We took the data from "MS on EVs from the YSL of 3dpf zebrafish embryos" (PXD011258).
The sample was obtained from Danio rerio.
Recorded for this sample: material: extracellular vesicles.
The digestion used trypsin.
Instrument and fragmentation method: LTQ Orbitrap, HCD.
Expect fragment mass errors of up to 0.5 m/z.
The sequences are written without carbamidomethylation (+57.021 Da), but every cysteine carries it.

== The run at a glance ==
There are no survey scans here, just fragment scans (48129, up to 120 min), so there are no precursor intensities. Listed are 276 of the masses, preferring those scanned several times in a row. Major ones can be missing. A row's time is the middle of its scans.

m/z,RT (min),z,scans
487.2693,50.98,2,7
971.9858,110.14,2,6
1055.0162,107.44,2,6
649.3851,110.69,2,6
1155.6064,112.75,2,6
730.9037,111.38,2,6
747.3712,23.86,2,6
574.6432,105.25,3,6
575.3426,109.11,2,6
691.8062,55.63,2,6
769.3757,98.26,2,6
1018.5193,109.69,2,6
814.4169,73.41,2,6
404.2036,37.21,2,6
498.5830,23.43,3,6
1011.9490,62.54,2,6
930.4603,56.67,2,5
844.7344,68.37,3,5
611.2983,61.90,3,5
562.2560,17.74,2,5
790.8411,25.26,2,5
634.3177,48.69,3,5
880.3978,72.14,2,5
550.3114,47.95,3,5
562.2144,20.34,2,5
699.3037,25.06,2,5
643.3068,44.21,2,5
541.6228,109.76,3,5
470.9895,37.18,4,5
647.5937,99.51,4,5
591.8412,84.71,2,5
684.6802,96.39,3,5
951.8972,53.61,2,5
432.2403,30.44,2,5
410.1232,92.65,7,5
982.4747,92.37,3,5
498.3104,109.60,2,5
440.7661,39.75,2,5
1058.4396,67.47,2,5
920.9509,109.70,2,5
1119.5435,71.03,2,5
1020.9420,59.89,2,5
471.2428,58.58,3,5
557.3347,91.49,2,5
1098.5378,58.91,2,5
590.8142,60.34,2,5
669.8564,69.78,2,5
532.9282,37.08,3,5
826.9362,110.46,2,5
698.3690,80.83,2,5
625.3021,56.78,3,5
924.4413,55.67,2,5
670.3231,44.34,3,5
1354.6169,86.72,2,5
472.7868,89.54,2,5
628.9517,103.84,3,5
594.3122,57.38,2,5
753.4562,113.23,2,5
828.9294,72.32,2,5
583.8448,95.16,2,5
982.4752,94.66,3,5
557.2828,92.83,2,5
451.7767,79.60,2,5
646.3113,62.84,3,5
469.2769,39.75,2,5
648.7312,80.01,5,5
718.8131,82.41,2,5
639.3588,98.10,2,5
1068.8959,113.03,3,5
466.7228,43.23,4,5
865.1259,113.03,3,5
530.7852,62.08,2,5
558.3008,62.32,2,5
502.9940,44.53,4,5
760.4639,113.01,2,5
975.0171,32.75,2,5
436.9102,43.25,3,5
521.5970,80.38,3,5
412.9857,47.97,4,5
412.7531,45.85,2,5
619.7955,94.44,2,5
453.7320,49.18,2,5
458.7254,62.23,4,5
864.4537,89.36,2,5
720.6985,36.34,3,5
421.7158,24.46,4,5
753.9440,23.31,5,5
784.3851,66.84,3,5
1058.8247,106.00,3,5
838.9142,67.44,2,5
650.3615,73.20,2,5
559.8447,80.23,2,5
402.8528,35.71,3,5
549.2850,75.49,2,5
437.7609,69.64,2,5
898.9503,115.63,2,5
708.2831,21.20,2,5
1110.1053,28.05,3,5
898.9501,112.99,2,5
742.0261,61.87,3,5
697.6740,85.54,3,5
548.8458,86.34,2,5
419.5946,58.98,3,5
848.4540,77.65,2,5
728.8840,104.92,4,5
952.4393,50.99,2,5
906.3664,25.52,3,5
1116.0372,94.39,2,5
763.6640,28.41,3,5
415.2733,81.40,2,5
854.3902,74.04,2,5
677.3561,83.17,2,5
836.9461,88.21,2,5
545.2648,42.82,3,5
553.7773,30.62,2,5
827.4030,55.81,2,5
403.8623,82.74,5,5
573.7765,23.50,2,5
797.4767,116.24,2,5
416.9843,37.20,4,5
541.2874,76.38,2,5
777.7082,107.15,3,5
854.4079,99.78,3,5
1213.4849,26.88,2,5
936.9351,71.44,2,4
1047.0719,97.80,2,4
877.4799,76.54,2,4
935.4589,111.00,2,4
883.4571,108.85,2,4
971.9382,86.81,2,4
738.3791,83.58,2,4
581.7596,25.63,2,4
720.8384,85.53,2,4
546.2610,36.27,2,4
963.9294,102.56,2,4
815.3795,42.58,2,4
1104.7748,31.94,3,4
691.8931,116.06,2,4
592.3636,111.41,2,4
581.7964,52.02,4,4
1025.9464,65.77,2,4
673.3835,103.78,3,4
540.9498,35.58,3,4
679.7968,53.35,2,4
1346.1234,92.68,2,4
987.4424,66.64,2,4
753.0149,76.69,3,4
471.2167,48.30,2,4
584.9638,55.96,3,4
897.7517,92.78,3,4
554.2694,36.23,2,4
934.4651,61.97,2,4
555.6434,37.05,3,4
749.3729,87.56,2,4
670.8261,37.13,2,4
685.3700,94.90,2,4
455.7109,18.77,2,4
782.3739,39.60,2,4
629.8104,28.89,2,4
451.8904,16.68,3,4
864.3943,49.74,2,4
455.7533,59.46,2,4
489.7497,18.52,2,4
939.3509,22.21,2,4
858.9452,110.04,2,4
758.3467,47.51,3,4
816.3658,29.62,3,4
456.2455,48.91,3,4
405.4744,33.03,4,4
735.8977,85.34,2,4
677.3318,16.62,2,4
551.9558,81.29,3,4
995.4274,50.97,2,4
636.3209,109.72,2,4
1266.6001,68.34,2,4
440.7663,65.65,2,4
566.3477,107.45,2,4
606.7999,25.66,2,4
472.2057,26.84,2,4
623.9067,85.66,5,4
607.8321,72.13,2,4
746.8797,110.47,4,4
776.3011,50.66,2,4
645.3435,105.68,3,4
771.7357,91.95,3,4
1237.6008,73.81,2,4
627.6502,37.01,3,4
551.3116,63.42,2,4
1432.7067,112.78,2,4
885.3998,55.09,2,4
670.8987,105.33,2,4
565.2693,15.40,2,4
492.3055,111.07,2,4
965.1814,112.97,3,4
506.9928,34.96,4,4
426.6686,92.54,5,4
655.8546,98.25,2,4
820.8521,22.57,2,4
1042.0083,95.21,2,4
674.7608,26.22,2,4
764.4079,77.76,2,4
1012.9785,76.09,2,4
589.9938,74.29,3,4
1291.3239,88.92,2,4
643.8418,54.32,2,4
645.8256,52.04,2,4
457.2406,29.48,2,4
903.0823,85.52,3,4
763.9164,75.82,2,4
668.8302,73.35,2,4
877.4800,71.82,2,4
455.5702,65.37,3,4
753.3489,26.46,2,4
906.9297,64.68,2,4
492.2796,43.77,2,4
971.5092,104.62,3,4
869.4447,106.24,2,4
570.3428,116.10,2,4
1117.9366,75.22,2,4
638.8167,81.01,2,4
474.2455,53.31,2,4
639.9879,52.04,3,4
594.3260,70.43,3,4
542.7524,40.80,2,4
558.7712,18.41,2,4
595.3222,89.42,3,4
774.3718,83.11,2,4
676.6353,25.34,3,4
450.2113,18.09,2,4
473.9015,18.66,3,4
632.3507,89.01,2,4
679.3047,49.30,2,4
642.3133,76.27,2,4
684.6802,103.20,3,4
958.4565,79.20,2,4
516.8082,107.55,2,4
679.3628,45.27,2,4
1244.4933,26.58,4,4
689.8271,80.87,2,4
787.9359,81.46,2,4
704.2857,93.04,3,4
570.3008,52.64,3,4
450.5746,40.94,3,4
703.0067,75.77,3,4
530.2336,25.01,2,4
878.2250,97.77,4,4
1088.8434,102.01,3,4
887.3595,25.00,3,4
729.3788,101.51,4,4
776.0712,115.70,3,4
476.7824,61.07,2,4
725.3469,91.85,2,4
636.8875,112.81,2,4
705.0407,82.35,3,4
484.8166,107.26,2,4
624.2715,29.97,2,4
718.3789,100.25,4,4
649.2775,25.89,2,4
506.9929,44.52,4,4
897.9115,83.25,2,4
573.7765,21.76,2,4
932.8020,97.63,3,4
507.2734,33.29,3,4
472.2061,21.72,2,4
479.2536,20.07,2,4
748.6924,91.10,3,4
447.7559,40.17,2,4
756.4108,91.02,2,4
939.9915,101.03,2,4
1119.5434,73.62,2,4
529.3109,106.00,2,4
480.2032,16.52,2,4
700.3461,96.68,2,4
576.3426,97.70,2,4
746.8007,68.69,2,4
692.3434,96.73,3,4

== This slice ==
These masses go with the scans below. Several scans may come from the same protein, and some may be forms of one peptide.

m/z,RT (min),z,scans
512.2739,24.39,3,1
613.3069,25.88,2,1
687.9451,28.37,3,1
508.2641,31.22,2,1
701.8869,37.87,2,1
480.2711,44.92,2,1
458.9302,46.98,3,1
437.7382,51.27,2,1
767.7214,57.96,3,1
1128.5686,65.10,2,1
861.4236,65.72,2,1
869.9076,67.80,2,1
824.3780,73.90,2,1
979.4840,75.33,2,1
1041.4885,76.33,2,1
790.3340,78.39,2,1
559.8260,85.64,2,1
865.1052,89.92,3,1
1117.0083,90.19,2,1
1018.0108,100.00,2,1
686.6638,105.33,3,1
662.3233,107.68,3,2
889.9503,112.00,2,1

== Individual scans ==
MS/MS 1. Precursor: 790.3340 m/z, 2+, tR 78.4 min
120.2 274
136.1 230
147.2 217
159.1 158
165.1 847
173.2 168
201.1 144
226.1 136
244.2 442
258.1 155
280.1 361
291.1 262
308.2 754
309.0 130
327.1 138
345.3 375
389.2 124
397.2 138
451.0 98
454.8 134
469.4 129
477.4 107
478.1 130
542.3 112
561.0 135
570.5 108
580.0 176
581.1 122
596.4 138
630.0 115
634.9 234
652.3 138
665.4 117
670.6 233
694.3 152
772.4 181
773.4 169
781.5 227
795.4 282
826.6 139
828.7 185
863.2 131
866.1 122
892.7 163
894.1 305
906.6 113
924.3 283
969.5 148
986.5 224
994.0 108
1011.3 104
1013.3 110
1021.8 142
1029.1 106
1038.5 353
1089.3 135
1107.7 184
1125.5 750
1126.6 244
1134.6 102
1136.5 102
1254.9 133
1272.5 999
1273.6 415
Suggested sequence: FCFSNEMSTMTPK (0.99)
Source protein: Transmembrane emp24 domain-containing protein 2 isoform X1 (tmed2, A0A8M9Q5S5)
Assignments:
y1	147.2
y2-H2O	226.1
y2	244.2
a2	280.1
b2	308.2
y3	345.3
b4	542.3
precursor-H2O++	781.5
y7	795.4
b8-NH3	986.5
y9	1038.5
y10	1125.5
y10 isotope	1126.6
y11	1272.5
y11 isotope	1273.6

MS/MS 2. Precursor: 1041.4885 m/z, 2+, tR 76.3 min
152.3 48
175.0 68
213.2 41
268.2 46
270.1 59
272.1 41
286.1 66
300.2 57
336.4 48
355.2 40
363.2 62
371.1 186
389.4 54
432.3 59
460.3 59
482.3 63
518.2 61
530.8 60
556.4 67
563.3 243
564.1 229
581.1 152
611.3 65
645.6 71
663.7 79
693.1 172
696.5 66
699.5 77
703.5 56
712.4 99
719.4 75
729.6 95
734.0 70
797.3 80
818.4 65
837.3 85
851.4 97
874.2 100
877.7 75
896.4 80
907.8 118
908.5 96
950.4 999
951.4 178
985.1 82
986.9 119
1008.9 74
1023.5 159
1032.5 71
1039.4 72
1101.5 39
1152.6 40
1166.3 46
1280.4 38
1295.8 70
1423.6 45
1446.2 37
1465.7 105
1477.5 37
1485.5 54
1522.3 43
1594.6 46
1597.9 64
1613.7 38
Suggested sequence: DTATVEGLEQGYVVCPSEK (0.90)
Source protein: ATP-dependent RNA helicase (ddx18, Q6DRL1)
Assignments:
b3-H2O	270.1
y3	363.2
b4-H2O	371.1
y6	719.4
y7	818.4
precursor-H2O++	1032.5
b11	1101.5
y13	1465.7

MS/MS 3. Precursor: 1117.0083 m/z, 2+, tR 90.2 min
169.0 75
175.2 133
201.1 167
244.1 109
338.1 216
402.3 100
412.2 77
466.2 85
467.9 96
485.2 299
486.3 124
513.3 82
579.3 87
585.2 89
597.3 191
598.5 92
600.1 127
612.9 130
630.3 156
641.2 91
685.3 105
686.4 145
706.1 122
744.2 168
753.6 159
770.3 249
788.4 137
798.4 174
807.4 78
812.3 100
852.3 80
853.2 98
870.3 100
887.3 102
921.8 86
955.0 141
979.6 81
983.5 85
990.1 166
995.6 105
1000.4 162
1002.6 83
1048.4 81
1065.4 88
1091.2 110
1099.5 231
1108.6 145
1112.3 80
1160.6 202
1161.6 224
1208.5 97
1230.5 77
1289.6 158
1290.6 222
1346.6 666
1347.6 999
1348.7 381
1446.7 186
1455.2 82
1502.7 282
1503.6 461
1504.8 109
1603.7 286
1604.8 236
Suggested sequence: VSAENETGVGECSDLSLFYR (0.99)
Source protein: Titin isoform X4 (ttn.1, A0AC58GHI6)
Assignments:
b2-H2O	169.0
y1	175.2
y2	338.1
y3	485.2
y3 isotope	486.3
b6	630.3
y5	685.3
b8-H2O	770.3
b8	788.4
y6	798.4
b9-NH3	870.3
b9	887.3
y8-NH3	983.5
y8	1000.4
y9	1160.6
y10	1289.6
y11	1346.6
y13	1502.7
y14	1603.7
y14 isotope	1604.8

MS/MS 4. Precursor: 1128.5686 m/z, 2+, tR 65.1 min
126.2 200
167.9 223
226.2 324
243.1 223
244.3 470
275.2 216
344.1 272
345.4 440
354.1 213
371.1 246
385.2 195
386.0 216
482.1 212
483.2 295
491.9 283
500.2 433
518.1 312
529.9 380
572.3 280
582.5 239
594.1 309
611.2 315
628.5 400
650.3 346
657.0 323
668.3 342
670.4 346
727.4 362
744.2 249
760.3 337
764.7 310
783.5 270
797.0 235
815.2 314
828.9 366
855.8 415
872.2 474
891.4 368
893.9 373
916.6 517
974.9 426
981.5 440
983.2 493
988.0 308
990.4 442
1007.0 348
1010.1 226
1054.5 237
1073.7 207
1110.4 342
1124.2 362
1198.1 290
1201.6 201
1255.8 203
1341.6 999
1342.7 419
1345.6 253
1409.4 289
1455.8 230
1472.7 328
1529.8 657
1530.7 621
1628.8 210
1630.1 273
Suggested sequence: VSAQNQVGMSQPTNLEGAVTPK (0.90)
Source protein: Titin isoform X4 (ttn.1, A0AC58GHI6)
Assignments:
y2-H2O	226.2
y2	244.3
y3	345.4
b4	386.0
b5-H2O	482.1
b5-NH3	483.2
b5	500.2
y6	572.3
b6-NH3	611.2
b6	628.5
b7	727.4
y16++	815.2
y13	1341.6
y13 isotope	1342.7
y14-NH3	1455.8
y14	1472.7
y15	1529.8
y15 isotope	1530.7
y16	1628.8

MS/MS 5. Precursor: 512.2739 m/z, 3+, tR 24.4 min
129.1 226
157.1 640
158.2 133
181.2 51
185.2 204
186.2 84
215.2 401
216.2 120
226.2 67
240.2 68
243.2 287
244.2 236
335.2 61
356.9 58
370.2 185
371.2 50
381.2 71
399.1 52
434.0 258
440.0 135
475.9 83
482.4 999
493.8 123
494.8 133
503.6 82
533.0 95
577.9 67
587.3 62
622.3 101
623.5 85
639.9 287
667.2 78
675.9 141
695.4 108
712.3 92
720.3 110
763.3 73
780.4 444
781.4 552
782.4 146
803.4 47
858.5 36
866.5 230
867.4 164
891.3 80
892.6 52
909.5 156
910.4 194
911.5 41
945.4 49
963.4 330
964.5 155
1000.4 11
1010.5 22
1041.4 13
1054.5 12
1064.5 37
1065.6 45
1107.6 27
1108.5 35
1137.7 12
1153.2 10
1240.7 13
Suggested sequence: AINATTPPGPPHHPK (0.99)
Source protein: Titin isoform X4 (ttn.1, A0AC58GHI6)
Assignments:
y1-H2O	129.1
a2	157.1
b2	185.2
y2-H2O	226.2
b7++	335.2
y6++	356.9
b4	370.2
b4 isotope	371.2
y3	381.2
y8++	434.0
y9++	482.4
y10++	533.0
b12++	577.9
y13++	675.9
y6-NH3 or b14++	695.4
y6	712.3
y8	866.5
y8 isotope	867.4
y9	963.4
y9 isotope	964.5
y10	1064.5

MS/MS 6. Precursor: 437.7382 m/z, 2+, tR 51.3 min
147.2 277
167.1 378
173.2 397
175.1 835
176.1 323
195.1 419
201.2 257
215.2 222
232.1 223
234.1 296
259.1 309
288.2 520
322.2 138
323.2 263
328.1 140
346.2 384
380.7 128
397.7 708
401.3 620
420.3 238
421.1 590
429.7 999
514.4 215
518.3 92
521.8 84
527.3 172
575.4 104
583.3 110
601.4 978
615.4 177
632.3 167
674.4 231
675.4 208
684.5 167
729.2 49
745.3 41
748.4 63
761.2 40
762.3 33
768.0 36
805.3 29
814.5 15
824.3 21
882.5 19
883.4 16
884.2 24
Suggested sequence: unknown

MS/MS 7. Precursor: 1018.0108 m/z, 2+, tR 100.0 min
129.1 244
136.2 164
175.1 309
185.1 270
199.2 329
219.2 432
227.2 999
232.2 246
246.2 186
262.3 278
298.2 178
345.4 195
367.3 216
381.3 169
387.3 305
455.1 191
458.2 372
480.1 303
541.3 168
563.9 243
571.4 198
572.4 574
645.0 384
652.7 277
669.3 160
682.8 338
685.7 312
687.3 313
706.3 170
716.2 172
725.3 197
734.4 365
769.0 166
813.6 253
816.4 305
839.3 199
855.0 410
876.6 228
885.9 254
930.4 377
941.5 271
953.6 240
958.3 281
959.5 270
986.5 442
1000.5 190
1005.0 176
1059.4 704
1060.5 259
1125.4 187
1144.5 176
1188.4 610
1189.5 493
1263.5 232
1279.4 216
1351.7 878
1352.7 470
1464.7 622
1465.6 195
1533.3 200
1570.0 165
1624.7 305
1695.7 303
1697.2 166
Suggested sequence: ILIACLYEENEDGQLVR (0.99)
Source protein: Vesicular inhibitory amino acid transporter (slc32a1, A1L1T3)
Assignments:
imm. Y	136.2
y1	175.1
a2	199.2
b2	227.2
y3	387.3
b5	571.4
y5	572.4
y6-H2O	669.3
y6	687.3
y7	816.4
y8	930.4
y9	1059.4
y9 isotope	1060.5
y10	1188.4
y10 isotope	1189.5
y11	1351.7
y11 isotope	1352.7
y12	1464.7
y12 isotope	1465.6
y13	1624.7
y14	1695.7

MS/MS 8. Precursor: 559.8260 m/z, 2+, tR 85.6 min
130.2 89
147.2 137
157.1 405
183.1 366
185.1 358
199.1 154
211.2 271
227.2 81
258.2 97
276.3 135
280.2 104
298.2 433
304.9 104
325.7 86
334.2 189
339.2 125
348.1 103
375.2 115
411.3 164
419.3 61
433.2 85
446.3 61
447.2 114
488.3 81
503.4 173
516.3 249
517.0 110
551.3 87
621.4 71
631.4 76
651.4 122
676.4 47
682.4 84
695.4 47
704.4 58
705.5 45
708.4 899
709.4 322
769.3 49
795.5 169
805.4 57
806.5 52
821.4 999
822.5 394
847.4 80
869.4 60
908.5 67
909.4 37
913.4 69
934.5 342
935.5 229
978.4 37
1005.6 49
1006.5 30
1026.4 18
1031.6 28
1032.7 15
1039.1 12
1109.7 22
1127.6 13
Suggested sequence: SPILGYLVEK (0.99)
Source protein: Titin isoform X4 (ttn.1, A0AC58GHI6)
Assignments:
y1	147.2
a2	157.1
b2	185.1
y2-H2O	258.2
y2	276.3
b3-H2O	280.2
b3	298.2
y3	375.2
b4 or y7++	411.3
y4	488.3
y9++	516.3
b6	631.4
y5	651.4
y6	708.4
y6 isotope	709.4
y7	821.4
y7 isotope	822.5
y8	934.5
y8 isotope	935.5
y9	1031.6
y9 isotope	1032.7

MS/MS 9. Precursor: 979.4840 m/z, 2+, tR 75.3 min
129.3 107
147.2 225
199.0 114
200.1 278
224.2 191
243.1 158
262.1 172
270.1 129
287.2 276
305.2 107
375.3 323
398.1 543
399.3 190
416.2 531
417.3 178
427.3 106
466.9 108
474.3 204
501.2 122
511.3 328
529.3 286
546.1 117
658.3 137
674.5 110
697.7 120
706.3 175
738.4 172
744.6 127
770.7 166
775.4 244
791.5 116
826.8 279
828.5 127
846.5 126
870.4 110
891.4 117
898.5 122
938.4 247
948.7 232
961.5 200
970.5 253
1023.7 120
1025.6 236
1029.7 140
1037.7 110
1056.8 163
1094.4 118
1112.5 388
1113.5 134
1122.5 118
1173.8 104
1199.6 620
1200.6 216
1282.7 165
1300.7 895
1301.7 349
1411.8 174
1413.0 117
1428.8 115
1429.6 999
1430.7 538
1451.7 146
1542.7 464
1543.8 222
Suggested sequence: ESAQIETSSSYTSLVIDK (0.99)
Source protein: Titin isoform X4 (ttn.1, A0AC58GHI6)
Assignments:
y1	147.2
b2-H2O	199.0
y2	262.1
b3-H2O	270.1
y3	375.3
b4-H2O	398.1
b4-H2O isotope	399.3
b4	416.2
b4 isotope	417.3
y4	474.3
a5	501.2
b5-H2O	511.3
b5	529.3
b6	658.3
y6	674.5
y7	775.4
b8-H2O	828.5
b8	846.5
y8	938.4
precursor-H2O++	970.5
y9	1025.6
y10	1112.5
y10 isotope	1113.5
y11	1199.6
y11 isotope	1200.6
y12-H2O	1282.7
y12	1300.7
y12 isotope	1301.7
y13-H2O	1411.8
y13	1429.6
y13 isotope	1430.7
y14	1542.7
y14 isotope	1543.8

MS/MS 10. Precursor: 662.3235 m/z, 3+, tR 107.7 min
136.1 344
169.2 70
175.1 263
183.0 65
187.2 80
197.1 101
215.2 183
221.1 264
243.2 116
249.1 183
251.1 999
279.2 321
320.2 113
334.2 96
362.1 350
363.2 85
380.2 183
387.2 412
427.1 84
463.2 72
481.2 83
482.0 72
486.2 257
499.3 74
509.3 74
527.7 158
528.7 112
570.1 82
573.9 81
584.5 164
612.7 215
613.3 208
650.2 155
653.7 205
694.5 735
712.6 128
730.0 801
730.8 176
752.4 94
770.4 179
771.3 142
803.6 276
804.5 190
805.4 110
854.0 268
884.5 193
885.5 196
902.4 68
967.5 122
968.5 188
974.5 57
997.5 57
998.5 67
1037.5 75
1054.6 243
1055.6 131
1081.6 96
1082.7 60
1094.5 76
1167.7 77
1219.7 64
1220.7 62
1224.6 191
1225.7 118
Suggested sequence: DYTFAYGLGLNHFVPDR (0.99)
Source protein: All-trans-retinyl ester 13-cis isomerohydrolase (rpe65b, A9C3R9) (or a close relative)
Assignments:
imm. Y	136.1
y1	175.1
a2	251.1
b2	279.2
b3-H2O	362.1
b3-H2O isotope	363.2
b3	380.2
y3	387.2
y12+++	463.2
y4	486.2
b4-H2O	509.3
y9++	527.7
y10++	584.5
y11++	613.3
y12++	694.5
y13++	730.0
y6-H2O	752.4
y6	770.4
y14++	803.6
y15++	854.0
y7	884.5
y8	997.5
y9-NH3	1037.5
y9	1054.6
y9 isotope	1055.6
y10	1167.7
y11	1224.6
y11 isotope	1225.7

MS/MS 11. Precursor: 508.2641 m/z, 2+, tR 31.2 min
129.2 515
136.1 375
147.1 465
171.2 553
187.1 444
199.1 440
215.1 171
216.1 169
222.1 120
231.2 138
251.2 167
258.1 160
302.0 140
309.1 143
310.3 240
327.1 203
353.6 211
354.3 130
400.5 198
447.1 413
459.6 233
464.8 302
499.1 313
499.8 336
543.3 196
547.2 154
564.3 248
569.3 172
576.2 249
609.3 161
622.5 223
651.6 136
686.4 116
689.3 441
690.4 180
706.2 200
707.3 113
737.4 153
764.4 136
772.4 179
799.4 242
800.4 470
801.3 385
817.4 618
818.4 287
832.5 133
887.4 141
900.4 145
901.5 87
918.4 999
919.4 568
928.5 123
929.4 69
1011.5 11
Suggested sequence: PTQLEHYK (0.99)
Source protein: Apolipoprotein A-Ia (apoa1a, O42363)
Assignments:
y1-H2O	129.2
imm. Y	136.1
y1	147.1
a2	171.2
b2	199.1
b3-H2O	309.1
y2	310.3
b3	327.1
y3	447.1
precursor-H2O++	499.1
b5	569.3
y4	576.2
y5	689.3
y5 isotope	690.4
b6	706.2
b6 isotope	707.3
y6-NH3	800.4
y6	817.4
y6 isotope	818.4
y7-H2O	900.4
y7-H2O isotope	901.5
y7	918.4
y7 isotope	919.4

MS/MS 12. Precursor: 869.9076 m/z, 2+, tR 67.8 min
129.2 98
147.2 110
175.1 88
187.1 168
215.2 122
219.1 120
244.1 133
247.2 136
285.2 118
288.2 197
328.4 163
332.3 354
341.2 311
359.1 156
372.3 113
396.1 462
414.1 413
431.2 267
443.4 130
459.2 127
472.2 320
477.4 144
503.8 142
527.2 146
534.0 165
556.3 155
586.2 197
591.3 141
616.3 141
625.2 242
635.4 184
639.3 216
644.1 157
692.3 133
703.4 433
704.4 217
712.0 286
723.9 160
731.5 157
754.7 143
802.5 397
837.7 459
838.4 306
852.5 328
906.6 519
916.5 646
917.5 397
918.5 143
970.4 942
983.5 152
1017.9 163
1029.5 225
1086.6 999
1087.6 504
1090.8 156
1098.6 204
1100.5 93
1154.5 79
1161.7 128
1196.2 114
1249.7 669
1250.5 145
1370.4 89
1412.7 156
Suggested sequence: EDGGMYGINVSNAVGQK (0.99)
Source protein: Titin isoform X4 (ttn.1, A0AC58GHI6)
Assignments:
y1	147.2
y3	332.3
b4-H2O	341.2
b4	359.1
y4	431.2
b5-H2O	472.2
y6	616.3
a6	625.2
b6-H2O	635.4
b7-H2O	692.3
y7	703.4
y7 isotope	704.4
y8	802.5
y9	916.5
y9 isotope	917.5
y10	1029.5
y11	1086.6
y11 isotope	1087.6
y12	1249.7
y12 isotope	1250.5

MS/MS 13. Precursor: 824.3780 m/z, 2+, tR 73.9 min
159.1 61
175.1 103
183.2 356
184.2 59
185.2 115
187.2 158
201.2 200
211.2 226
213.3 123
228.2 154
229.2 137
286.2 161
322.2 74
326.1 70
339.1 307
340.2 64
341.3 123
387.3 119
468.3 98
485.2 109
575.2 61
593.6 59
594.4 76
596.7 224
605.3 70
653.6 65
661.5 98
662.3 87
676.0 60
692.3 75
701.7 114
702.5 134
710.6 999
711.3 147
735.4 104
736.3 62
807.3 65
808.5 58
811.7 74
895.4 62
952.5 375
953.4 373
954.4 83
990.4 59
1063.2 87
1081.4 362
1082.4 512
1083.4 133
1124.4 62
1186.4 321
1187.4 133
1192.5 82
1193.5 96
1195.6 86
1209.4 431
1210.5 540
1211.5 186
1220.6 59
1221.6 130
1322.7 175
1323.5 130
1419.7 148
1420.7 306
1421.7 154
Suggested sequence: VEPLQEGCSYYFR (0.99)
Source protein: Titin isoform X4 (ttn.1, A0AC58GHI6)
Assignments:
y1	175.1
a2	201.2
b2-H2O	211.2
b2	229.2
y2	322.2
y3-NH3	468.3
y9++	605.3
y11++	710.6
y5	735.4
y7	952.5
y8	1081.4
y9-NH3	1192.5
y9	1209.4
y10	1322.7
y10 isotope	1323.5
y11	1419.7

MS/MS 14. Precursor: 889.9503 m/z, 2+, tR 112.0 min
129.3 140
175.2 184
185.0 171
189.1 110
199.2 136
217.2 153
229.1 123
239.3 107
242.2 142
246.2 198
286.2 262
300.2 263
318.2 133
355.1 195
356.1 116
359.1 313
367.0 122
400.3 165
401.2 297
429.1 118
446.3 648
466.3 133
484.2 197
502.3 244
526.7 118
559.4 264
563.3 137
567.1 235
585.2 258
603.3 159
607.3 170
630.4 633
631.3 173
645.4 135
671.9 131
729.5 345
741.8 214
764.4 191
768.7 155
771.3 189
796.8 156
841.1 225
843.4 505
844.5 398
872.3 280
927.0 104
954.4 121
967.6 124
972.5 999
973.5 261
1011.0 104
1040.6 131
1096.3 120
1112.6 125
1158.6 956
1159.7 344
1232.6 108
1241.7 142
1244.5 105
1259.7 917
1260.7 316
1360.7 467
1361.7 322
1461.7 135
Suggested sequence: DTTTTTWENVAISLAR (0.99)
Source protein: Titin isoform X4 (ttn.1, A0AC58GHI6)
Assignments:
y1	175.2
a2	189.1
b2-H2O	199.2
b2	217.2
y2-NH3	229.1
y2	246.2
b3-H2O	300.2
b3	318.2
y3	359.1
b4-H2O	401.2
y4	446.3
b5-H2O	502.3
y5	559.4
b6-H2O	603.3
y6	630.4
y6 isotope	631.3
y7	729.5
y8	843.4
y9	972.5
y9 isotope	973.5
y10	1158.6
y10 isotope	1159.7
y11-H2O	1241.7
y11	1259.7
y11 isotope	1260.7
y12	1360.7
y12 isotope	1361.7
y13	1461.7

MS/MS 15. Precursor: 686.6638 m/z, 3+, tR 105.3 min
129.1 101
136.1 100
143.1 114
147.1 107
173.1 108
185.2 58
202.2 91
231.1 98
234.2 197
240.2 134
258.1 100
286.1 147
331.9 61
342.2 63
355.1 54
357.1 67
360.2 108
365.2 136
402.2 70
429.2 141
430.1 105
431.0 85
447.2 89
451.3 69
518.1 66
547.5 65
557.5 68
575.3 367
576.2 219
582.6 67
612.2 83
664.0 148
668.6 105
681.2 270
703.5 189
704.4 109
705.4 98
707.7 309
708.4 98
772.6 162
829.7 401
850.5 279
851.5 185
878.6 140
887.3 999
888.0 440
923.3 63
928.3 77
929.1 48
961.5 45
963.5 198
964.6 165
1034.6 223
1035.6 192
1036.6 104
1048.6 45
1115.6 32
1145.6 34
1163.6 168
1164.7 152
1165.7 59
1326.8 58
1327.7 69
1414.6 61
Suggested sequence: DGIDDESYEAIFKPIMSK (0.99)
Source protein: Histone deacetylase 1 (hdac1, A0A2R8QIW0)
Assignments:
y1-H2O	129.1
imm. Y	136.1
y1	147.1
b2	173.1
y2	234.2
a3	258.1
b3	286.1
y3	365.2
y9++	518.1
y5	575.3
y10++	582.6
y11++	664.0
y6	703.5
y6 isotope	704.4
y12++	707.7
y14++	829.7
y7	850.5
y7 isotope	851.5
y15++	887.3
y8	963.5
y9	1034.6
y10-H2O	1145.6
y10	1163.6
y10 isotope	1164.7
y11	1326.8

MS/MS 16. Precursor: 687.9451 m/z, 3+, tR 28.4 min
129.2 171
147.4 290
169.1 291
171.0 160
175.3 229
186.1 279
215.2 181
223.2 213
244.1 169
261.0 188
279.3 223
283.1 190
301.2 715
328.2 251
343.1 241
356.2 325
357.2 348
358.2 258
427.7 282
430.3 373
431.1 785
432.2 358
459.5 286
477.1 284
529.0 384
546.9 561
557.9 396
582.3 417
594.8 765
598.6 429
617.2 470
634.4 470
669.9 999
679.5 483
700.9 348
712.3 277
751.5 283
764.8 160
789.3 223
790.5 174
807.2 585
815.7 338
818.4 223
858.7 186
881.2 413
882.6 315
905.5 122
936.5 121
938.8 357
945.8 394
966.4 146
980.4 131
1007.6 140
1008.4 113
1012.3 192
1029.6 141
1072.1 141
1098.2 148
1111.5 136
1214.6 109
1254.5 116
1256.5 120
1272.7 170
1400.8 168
Suggested sequence: GQDMETEGGGDSWDAHQNK (0.99)
Source protein: Transmembrane emp24 domain-containing protein 2 isoform X1 (tmed2, A0A8M9Q5S5)
Assignments:
y1-H2O	129.2
b2-NH3	169.1
b2	186.1
y2-NH3	244.1
y2	261.0
b3-H2O	283.1
b3	301.2
y13++	700.9
y6	712.3
y14++	751.5
y15++	815.7
y16++	881.2
b9	905.5
y17++	938.8
y11	1214.6
y13	1400.8

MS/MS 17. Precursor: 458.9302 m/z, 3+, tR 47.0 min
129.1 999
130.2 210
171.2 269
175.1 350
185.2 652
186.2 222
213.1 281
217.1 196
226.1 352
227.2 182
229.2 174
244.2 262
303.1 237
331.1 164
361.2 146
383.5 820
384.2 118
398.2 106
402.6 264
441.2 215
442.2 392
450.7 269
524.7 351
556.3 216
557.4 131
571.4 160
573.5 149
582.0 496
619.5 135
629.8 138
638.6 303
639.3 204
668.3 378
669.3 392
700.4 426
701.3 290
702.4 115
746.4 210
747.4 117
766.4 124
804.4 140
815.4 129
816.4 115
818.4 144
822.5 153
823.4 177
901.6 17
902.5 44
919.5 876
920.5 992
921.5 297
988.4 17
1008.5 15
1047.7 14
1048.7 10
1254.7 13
Suggested sequence: VLDKPGPPEGPLR (0.99)
Source protein: Titin isoform X4 (ttn.1, A0AC58GHI6)
Assignments:
y1	175.1
a2	185.2
b2	213.1
y7++	383.5
b8++ or y8-H2O++	402.6
y4	442.2
y10++	524.7
y5	571.4
y11++	582.0
y12-NH3++ or y12-H2O++	629.8
y12++	638.6
y6	668.3
b8	804.4
y8	822.5
y9-NH3	902.5
y9	919.5
y10	1047.7
y10 isotope	1048.7

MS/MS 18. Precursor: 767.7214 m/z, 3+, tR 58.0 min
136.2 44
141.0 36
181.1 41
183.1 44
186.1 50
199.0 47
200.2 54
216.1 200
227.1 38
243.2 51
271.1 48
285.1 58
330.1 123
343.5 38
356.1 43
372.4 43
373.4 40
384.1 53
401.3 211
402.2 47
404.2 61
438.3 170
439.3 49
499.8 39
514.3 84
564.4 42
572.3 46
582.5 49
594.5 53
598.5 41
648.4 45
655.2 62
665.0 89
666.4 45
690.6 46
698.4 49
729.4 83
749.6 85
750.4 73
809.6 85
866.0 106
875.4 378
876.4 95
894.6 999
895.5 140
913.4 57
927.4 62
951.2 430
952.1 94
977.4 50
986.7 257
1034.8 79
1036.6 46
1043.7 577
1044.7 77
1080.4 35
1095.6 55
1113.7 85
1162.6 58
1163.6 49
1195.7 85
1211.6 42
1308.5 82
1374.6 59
Suggested sequence: SQNAIGISRPDTSVPITCQEK (0.99)
Source protein: Titin isoform X4 (ttn.1, A0AC58GHI6)
Assignments:
b2-NH3	199.0
b2	216.1
b3	330.1
b4-NH3	384.1
b4	401.3
b4 isotope	402.2
y3	404.2
y7++	438.3
b5	514.3
y4	564.4
b7-H2O	666.4
y14++	809.6
y15++	866.0
y7	875.4
y7 isotope	876.4
y16++	894.6
b9	927.4
y17++	951.2
y18++	986.7
y19++	1043.7
y10	1162.6
y10 isotope	1163.6
y12	1374.6

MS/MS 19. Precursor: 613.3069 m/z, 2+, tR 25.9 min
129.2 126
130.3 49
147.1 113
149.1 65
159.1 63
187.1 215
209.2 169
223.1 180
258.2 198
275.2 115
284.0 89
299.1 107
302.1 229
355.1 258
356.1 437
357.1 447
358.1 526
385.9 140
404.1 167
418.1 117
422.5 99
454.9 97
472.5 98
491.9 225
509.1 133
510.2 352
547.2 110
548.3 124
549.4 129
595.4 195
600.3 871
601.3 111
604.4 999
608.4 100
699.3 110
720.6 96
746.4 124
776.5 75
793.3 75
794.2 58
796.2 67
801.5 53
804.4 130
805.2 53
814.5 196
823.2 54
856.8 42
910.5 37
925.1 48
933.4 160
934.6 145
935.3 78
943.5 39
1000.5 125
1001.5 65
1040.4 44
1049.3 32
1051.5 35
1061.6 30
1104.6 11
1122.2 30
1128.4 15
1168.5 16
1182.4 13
Suggested sequence: QPGEDVPVEQK (0.99)
Source protein: Acyl-coenzyme A oxidase (acox3, A0A8M1PGE7)
Assignments:
y1	147.1
b2-NH3	209.2
y2-NH3	258.2
y2	275.2
y3	404.1
y8++	472.5
y9-H2O++	491.9
b5-H2O	509.1
b5-NH3	510.2
y10++	549.4
y5	600.3
y5 isotope	601.3
precursor-H2O++	604.4
b6-H2O	608.4
y6	699.3
y7-H2O	796.2
b8-H2O	804.4
y7	814.5
b9-H2O	933.4
y8	943.5
y9	1000.5
y9 isotope	1001.5
a10	1051.5
b10-H2O	1061.6

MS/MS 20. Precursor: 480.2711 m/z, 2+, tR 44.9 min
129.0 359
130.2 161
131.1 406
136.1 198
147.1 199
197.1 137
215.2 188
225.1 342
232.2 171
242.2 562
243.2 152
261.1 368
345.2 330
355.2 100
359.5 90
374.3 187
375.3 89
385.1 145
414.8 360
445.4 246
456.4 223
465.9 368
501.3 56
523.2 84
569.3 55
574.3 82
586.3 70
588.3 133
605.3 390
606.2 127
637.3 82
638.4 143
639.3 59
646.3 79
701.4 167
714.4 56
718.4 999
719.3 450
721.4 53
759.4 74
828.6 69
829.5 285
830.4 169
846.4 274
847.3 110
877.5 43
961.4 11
Suggested sequence: IQICAINK (0.99)
Source protein: Titin isoform X4 (ttn.1, A0AC58GHI6)
Assignments:
y1-H2O	129.0
y1	147.1
b2-NH3	225.1
b2	242.2
y2	261.1
b3	355.2
y3	374.3
y4	445.4
b5-NH3	569.3
b5	586.3
y5-NH3	588.3
y5	605.3
y5 isotope	606.2
y6-NH3	701.4
y6	718.4
y6 isotope	719.3
y7-H2O	828.6
y7-NH3	829.5
y7-NH3 isotope	830.4
y7	846.4
y7 isotope	847.3

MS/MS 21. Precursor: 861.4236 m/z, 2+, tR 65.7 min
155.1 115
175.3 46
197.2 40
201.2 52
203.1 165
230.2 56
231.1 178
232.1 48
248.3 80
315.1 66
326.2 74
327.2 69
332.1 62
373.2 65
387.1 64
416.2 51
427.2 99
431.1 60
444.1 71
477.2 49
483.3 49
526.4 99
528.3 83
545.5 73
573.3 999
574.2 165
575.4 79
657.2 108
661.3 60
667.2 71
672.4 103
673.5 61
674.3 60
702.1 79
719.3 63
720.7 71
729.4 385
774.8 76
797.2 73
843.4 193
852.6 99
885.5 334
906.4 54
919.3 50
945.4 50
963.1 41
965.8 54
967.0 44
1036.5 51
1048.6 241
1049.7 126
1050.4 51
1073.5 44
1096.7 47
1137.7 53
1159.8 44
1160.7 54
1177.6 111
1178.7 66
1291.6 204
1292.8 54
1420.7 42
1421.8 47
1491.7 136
Suggested sequence: VMAENEYGVGVPVETK (0.99)
Source protein: Titin isoform X4 (ttn.1, A0AC58GHI6)
Assignments:
a2	203.1
y2-H2O	230.2
b2	231.1
b4	431.1
b5-NH3	528.3
y5	573.3
y5 isotope	574.2
b6-NH3	657.2
y6	672.4
y7	729.4
precursor-H2O++	852.6
y9	885.5
y10	1048.6
y10 isotope	1049.7
b10	1050.4
y11	1177.6
y11 isotope	1178.7
y12	1291.6
y12 isotope	1292.8
y13	1420.7
y14	1491.7

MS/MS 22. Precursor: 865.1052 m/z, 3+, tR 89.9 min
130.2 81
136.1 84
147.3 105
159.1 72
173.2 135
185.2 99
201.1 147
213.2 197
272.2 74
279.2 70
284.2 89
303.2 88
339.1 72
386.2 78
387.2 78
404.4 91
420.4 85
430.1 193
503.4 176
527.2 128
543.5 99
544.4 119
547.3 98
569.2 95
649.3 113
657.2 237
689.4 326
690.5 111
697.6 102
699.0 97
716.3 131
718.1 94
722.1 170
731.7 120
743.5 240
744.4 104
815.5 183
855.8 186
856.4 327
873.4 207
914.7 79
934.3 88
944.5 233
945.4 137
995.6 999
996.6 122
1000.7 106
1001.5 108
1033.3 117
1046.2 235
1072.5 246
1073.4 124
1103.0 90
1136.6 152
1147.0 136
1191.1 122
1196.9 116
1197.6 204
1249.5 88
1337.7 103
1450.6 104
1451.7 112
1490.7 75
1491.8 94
Suggested sequence: VTTSNTPTSTILQITEACKDDLGK (0.99)
Source protein: Titin isoform X4 (ttn.1, A0AC58GHI6)
Assignments:
y1-NH3	130.2
y1	147.3
y3++	159.1
a2	173.2
b2	201.1
b3-H2O	284.2
b5	503.4
y5	547.3
y15+++ or y10++	569.2
y12++	689.4
y18++	995.6
y19++	1046.2
y20++	1103.0
y10	1136.6
y21++	1147.0
y22++	1197.6
y11	1249.5
y13	1490.7

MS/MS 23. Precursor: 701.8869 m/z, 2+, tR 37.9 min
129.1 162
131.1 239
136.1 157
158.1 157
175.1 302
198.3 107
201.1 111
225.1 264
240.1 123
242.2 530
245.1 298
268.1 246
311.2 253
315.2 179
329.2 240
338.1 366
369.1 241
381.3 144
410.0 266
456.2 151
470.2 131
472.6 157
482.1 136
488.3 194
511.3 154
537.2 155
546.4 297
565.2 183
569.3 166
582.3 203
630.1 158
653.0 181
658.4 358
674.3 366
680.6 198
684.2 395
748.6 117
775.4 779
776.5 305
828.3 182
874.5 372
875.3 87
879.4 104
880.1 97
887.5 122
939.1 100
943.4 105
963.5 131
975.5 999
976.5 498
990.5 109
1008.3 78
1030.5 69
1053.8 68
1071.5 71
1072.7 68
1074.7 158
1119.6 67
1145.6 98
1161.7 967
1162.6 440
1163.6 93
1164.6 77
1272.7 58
Suggested sequence: LQSVTVTQGSQVR (0.99)
Source protein: Titin isoform X4 (ttn.1, A0AC58GHI6)
Assignments:
y1-NH3	158.1
y1	175.1
b2-NH3	225.1
b2	242.2
b3-H2O	311.2
b3	329.2
y6++	338.1
y9++	488.3
b5-H2O	511.3
y5	546.4
y6	674.3
y7	775.4
y7 isotope	776.5
y8	874.5
y8 isotope	875.3
y9	975.5
y9 isotope	976.5
y10	1074.7
y11	1161.7
y11 isotope	1162.6
y12-NH3	1272.7

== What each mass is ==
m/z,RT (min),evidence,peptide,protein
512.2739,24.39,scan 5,AINATTPPGPPHHPK,ttn.1
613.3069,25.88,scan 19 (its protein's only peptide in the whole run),QPGEDVPVEQK,acox3 (rests on one peptide)
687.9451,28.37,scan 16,GQDMETEGGGDSWDAHQNK,tmed2
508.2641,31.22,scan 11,PTQLEHYK,apoa1a
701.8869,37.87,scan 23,LQSVTVTQGSQVR,ttn.1
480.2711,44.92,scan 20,IQICAINK,ttn.1
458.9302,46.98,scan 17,VLDKPGPPEGPLR,ttn.1
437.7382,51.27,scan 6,no label,-
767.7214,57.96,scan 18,SQNAIGISRPDTSVPITCQEK,ttn.1
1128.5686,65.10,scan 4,VSAQNQVGMSQPTNLEGAVTPK,ttn.1
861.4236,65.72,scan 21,VMAENEYGVGVPVETK,ttn.1
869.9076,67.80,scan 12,EDGGMYGINVSNAVGQK,ttn.1
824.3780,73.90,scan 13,VEPLQEGCSYYFR,ttn.1
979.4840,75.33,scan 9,ESAQIETSSSYTSLVIDK,ttn.1
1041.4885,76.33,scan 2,DTATVEGLEQGYVVCPSEK,ddx18
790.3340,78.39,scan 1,FCFSNEMSTMTPK,tmed2
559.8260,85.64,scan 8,SPILGYLVEK,ttn.1
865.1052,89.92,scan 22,VTTSNTPTSTILQITEACKDDLGK,ttn.1
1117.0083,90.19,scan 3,VSAENETGVGECSDLSLFYR,ttn.1
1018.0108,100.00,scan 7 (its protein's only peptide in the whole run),ILIACLYEENEDGQLVR,slc32a1 (rests on one peptide)
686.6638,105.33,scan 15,DGIDDESYEAIFKPIMSK,hdac1
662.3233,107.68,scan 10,DYTFAYGLGLNHFVPDR,rpe65b (or a close relative)
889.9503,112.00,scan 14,DTTTTTWENVAISLAR,ttn.1

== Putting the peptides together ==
- Scans 1 and 16: 2 peptides of Transmembrane emp24 domain-containing protein 2 isoform X1 (tmed2, A0A8M9Q5S5). These scans cover residues 92-104 and 118-136 of its 208 residues.
- Scans 3, 4, 5, 8, 9, 12, 13, 14, 17, 18, 20, 21, 22 and 23: 14 peptides of Titin isoform X4 (ttn.1, A0AC58GHI6). These scans cover residues 110-122, 11729-11749, 12823-12844, 13805-13814, 17295-17312, 17404-17416, 17605-17621, 17674-17689, 18025-18037, 18303-18310, 18499-18514, 18668-18691 and 19285-19319 of its 27519 residues.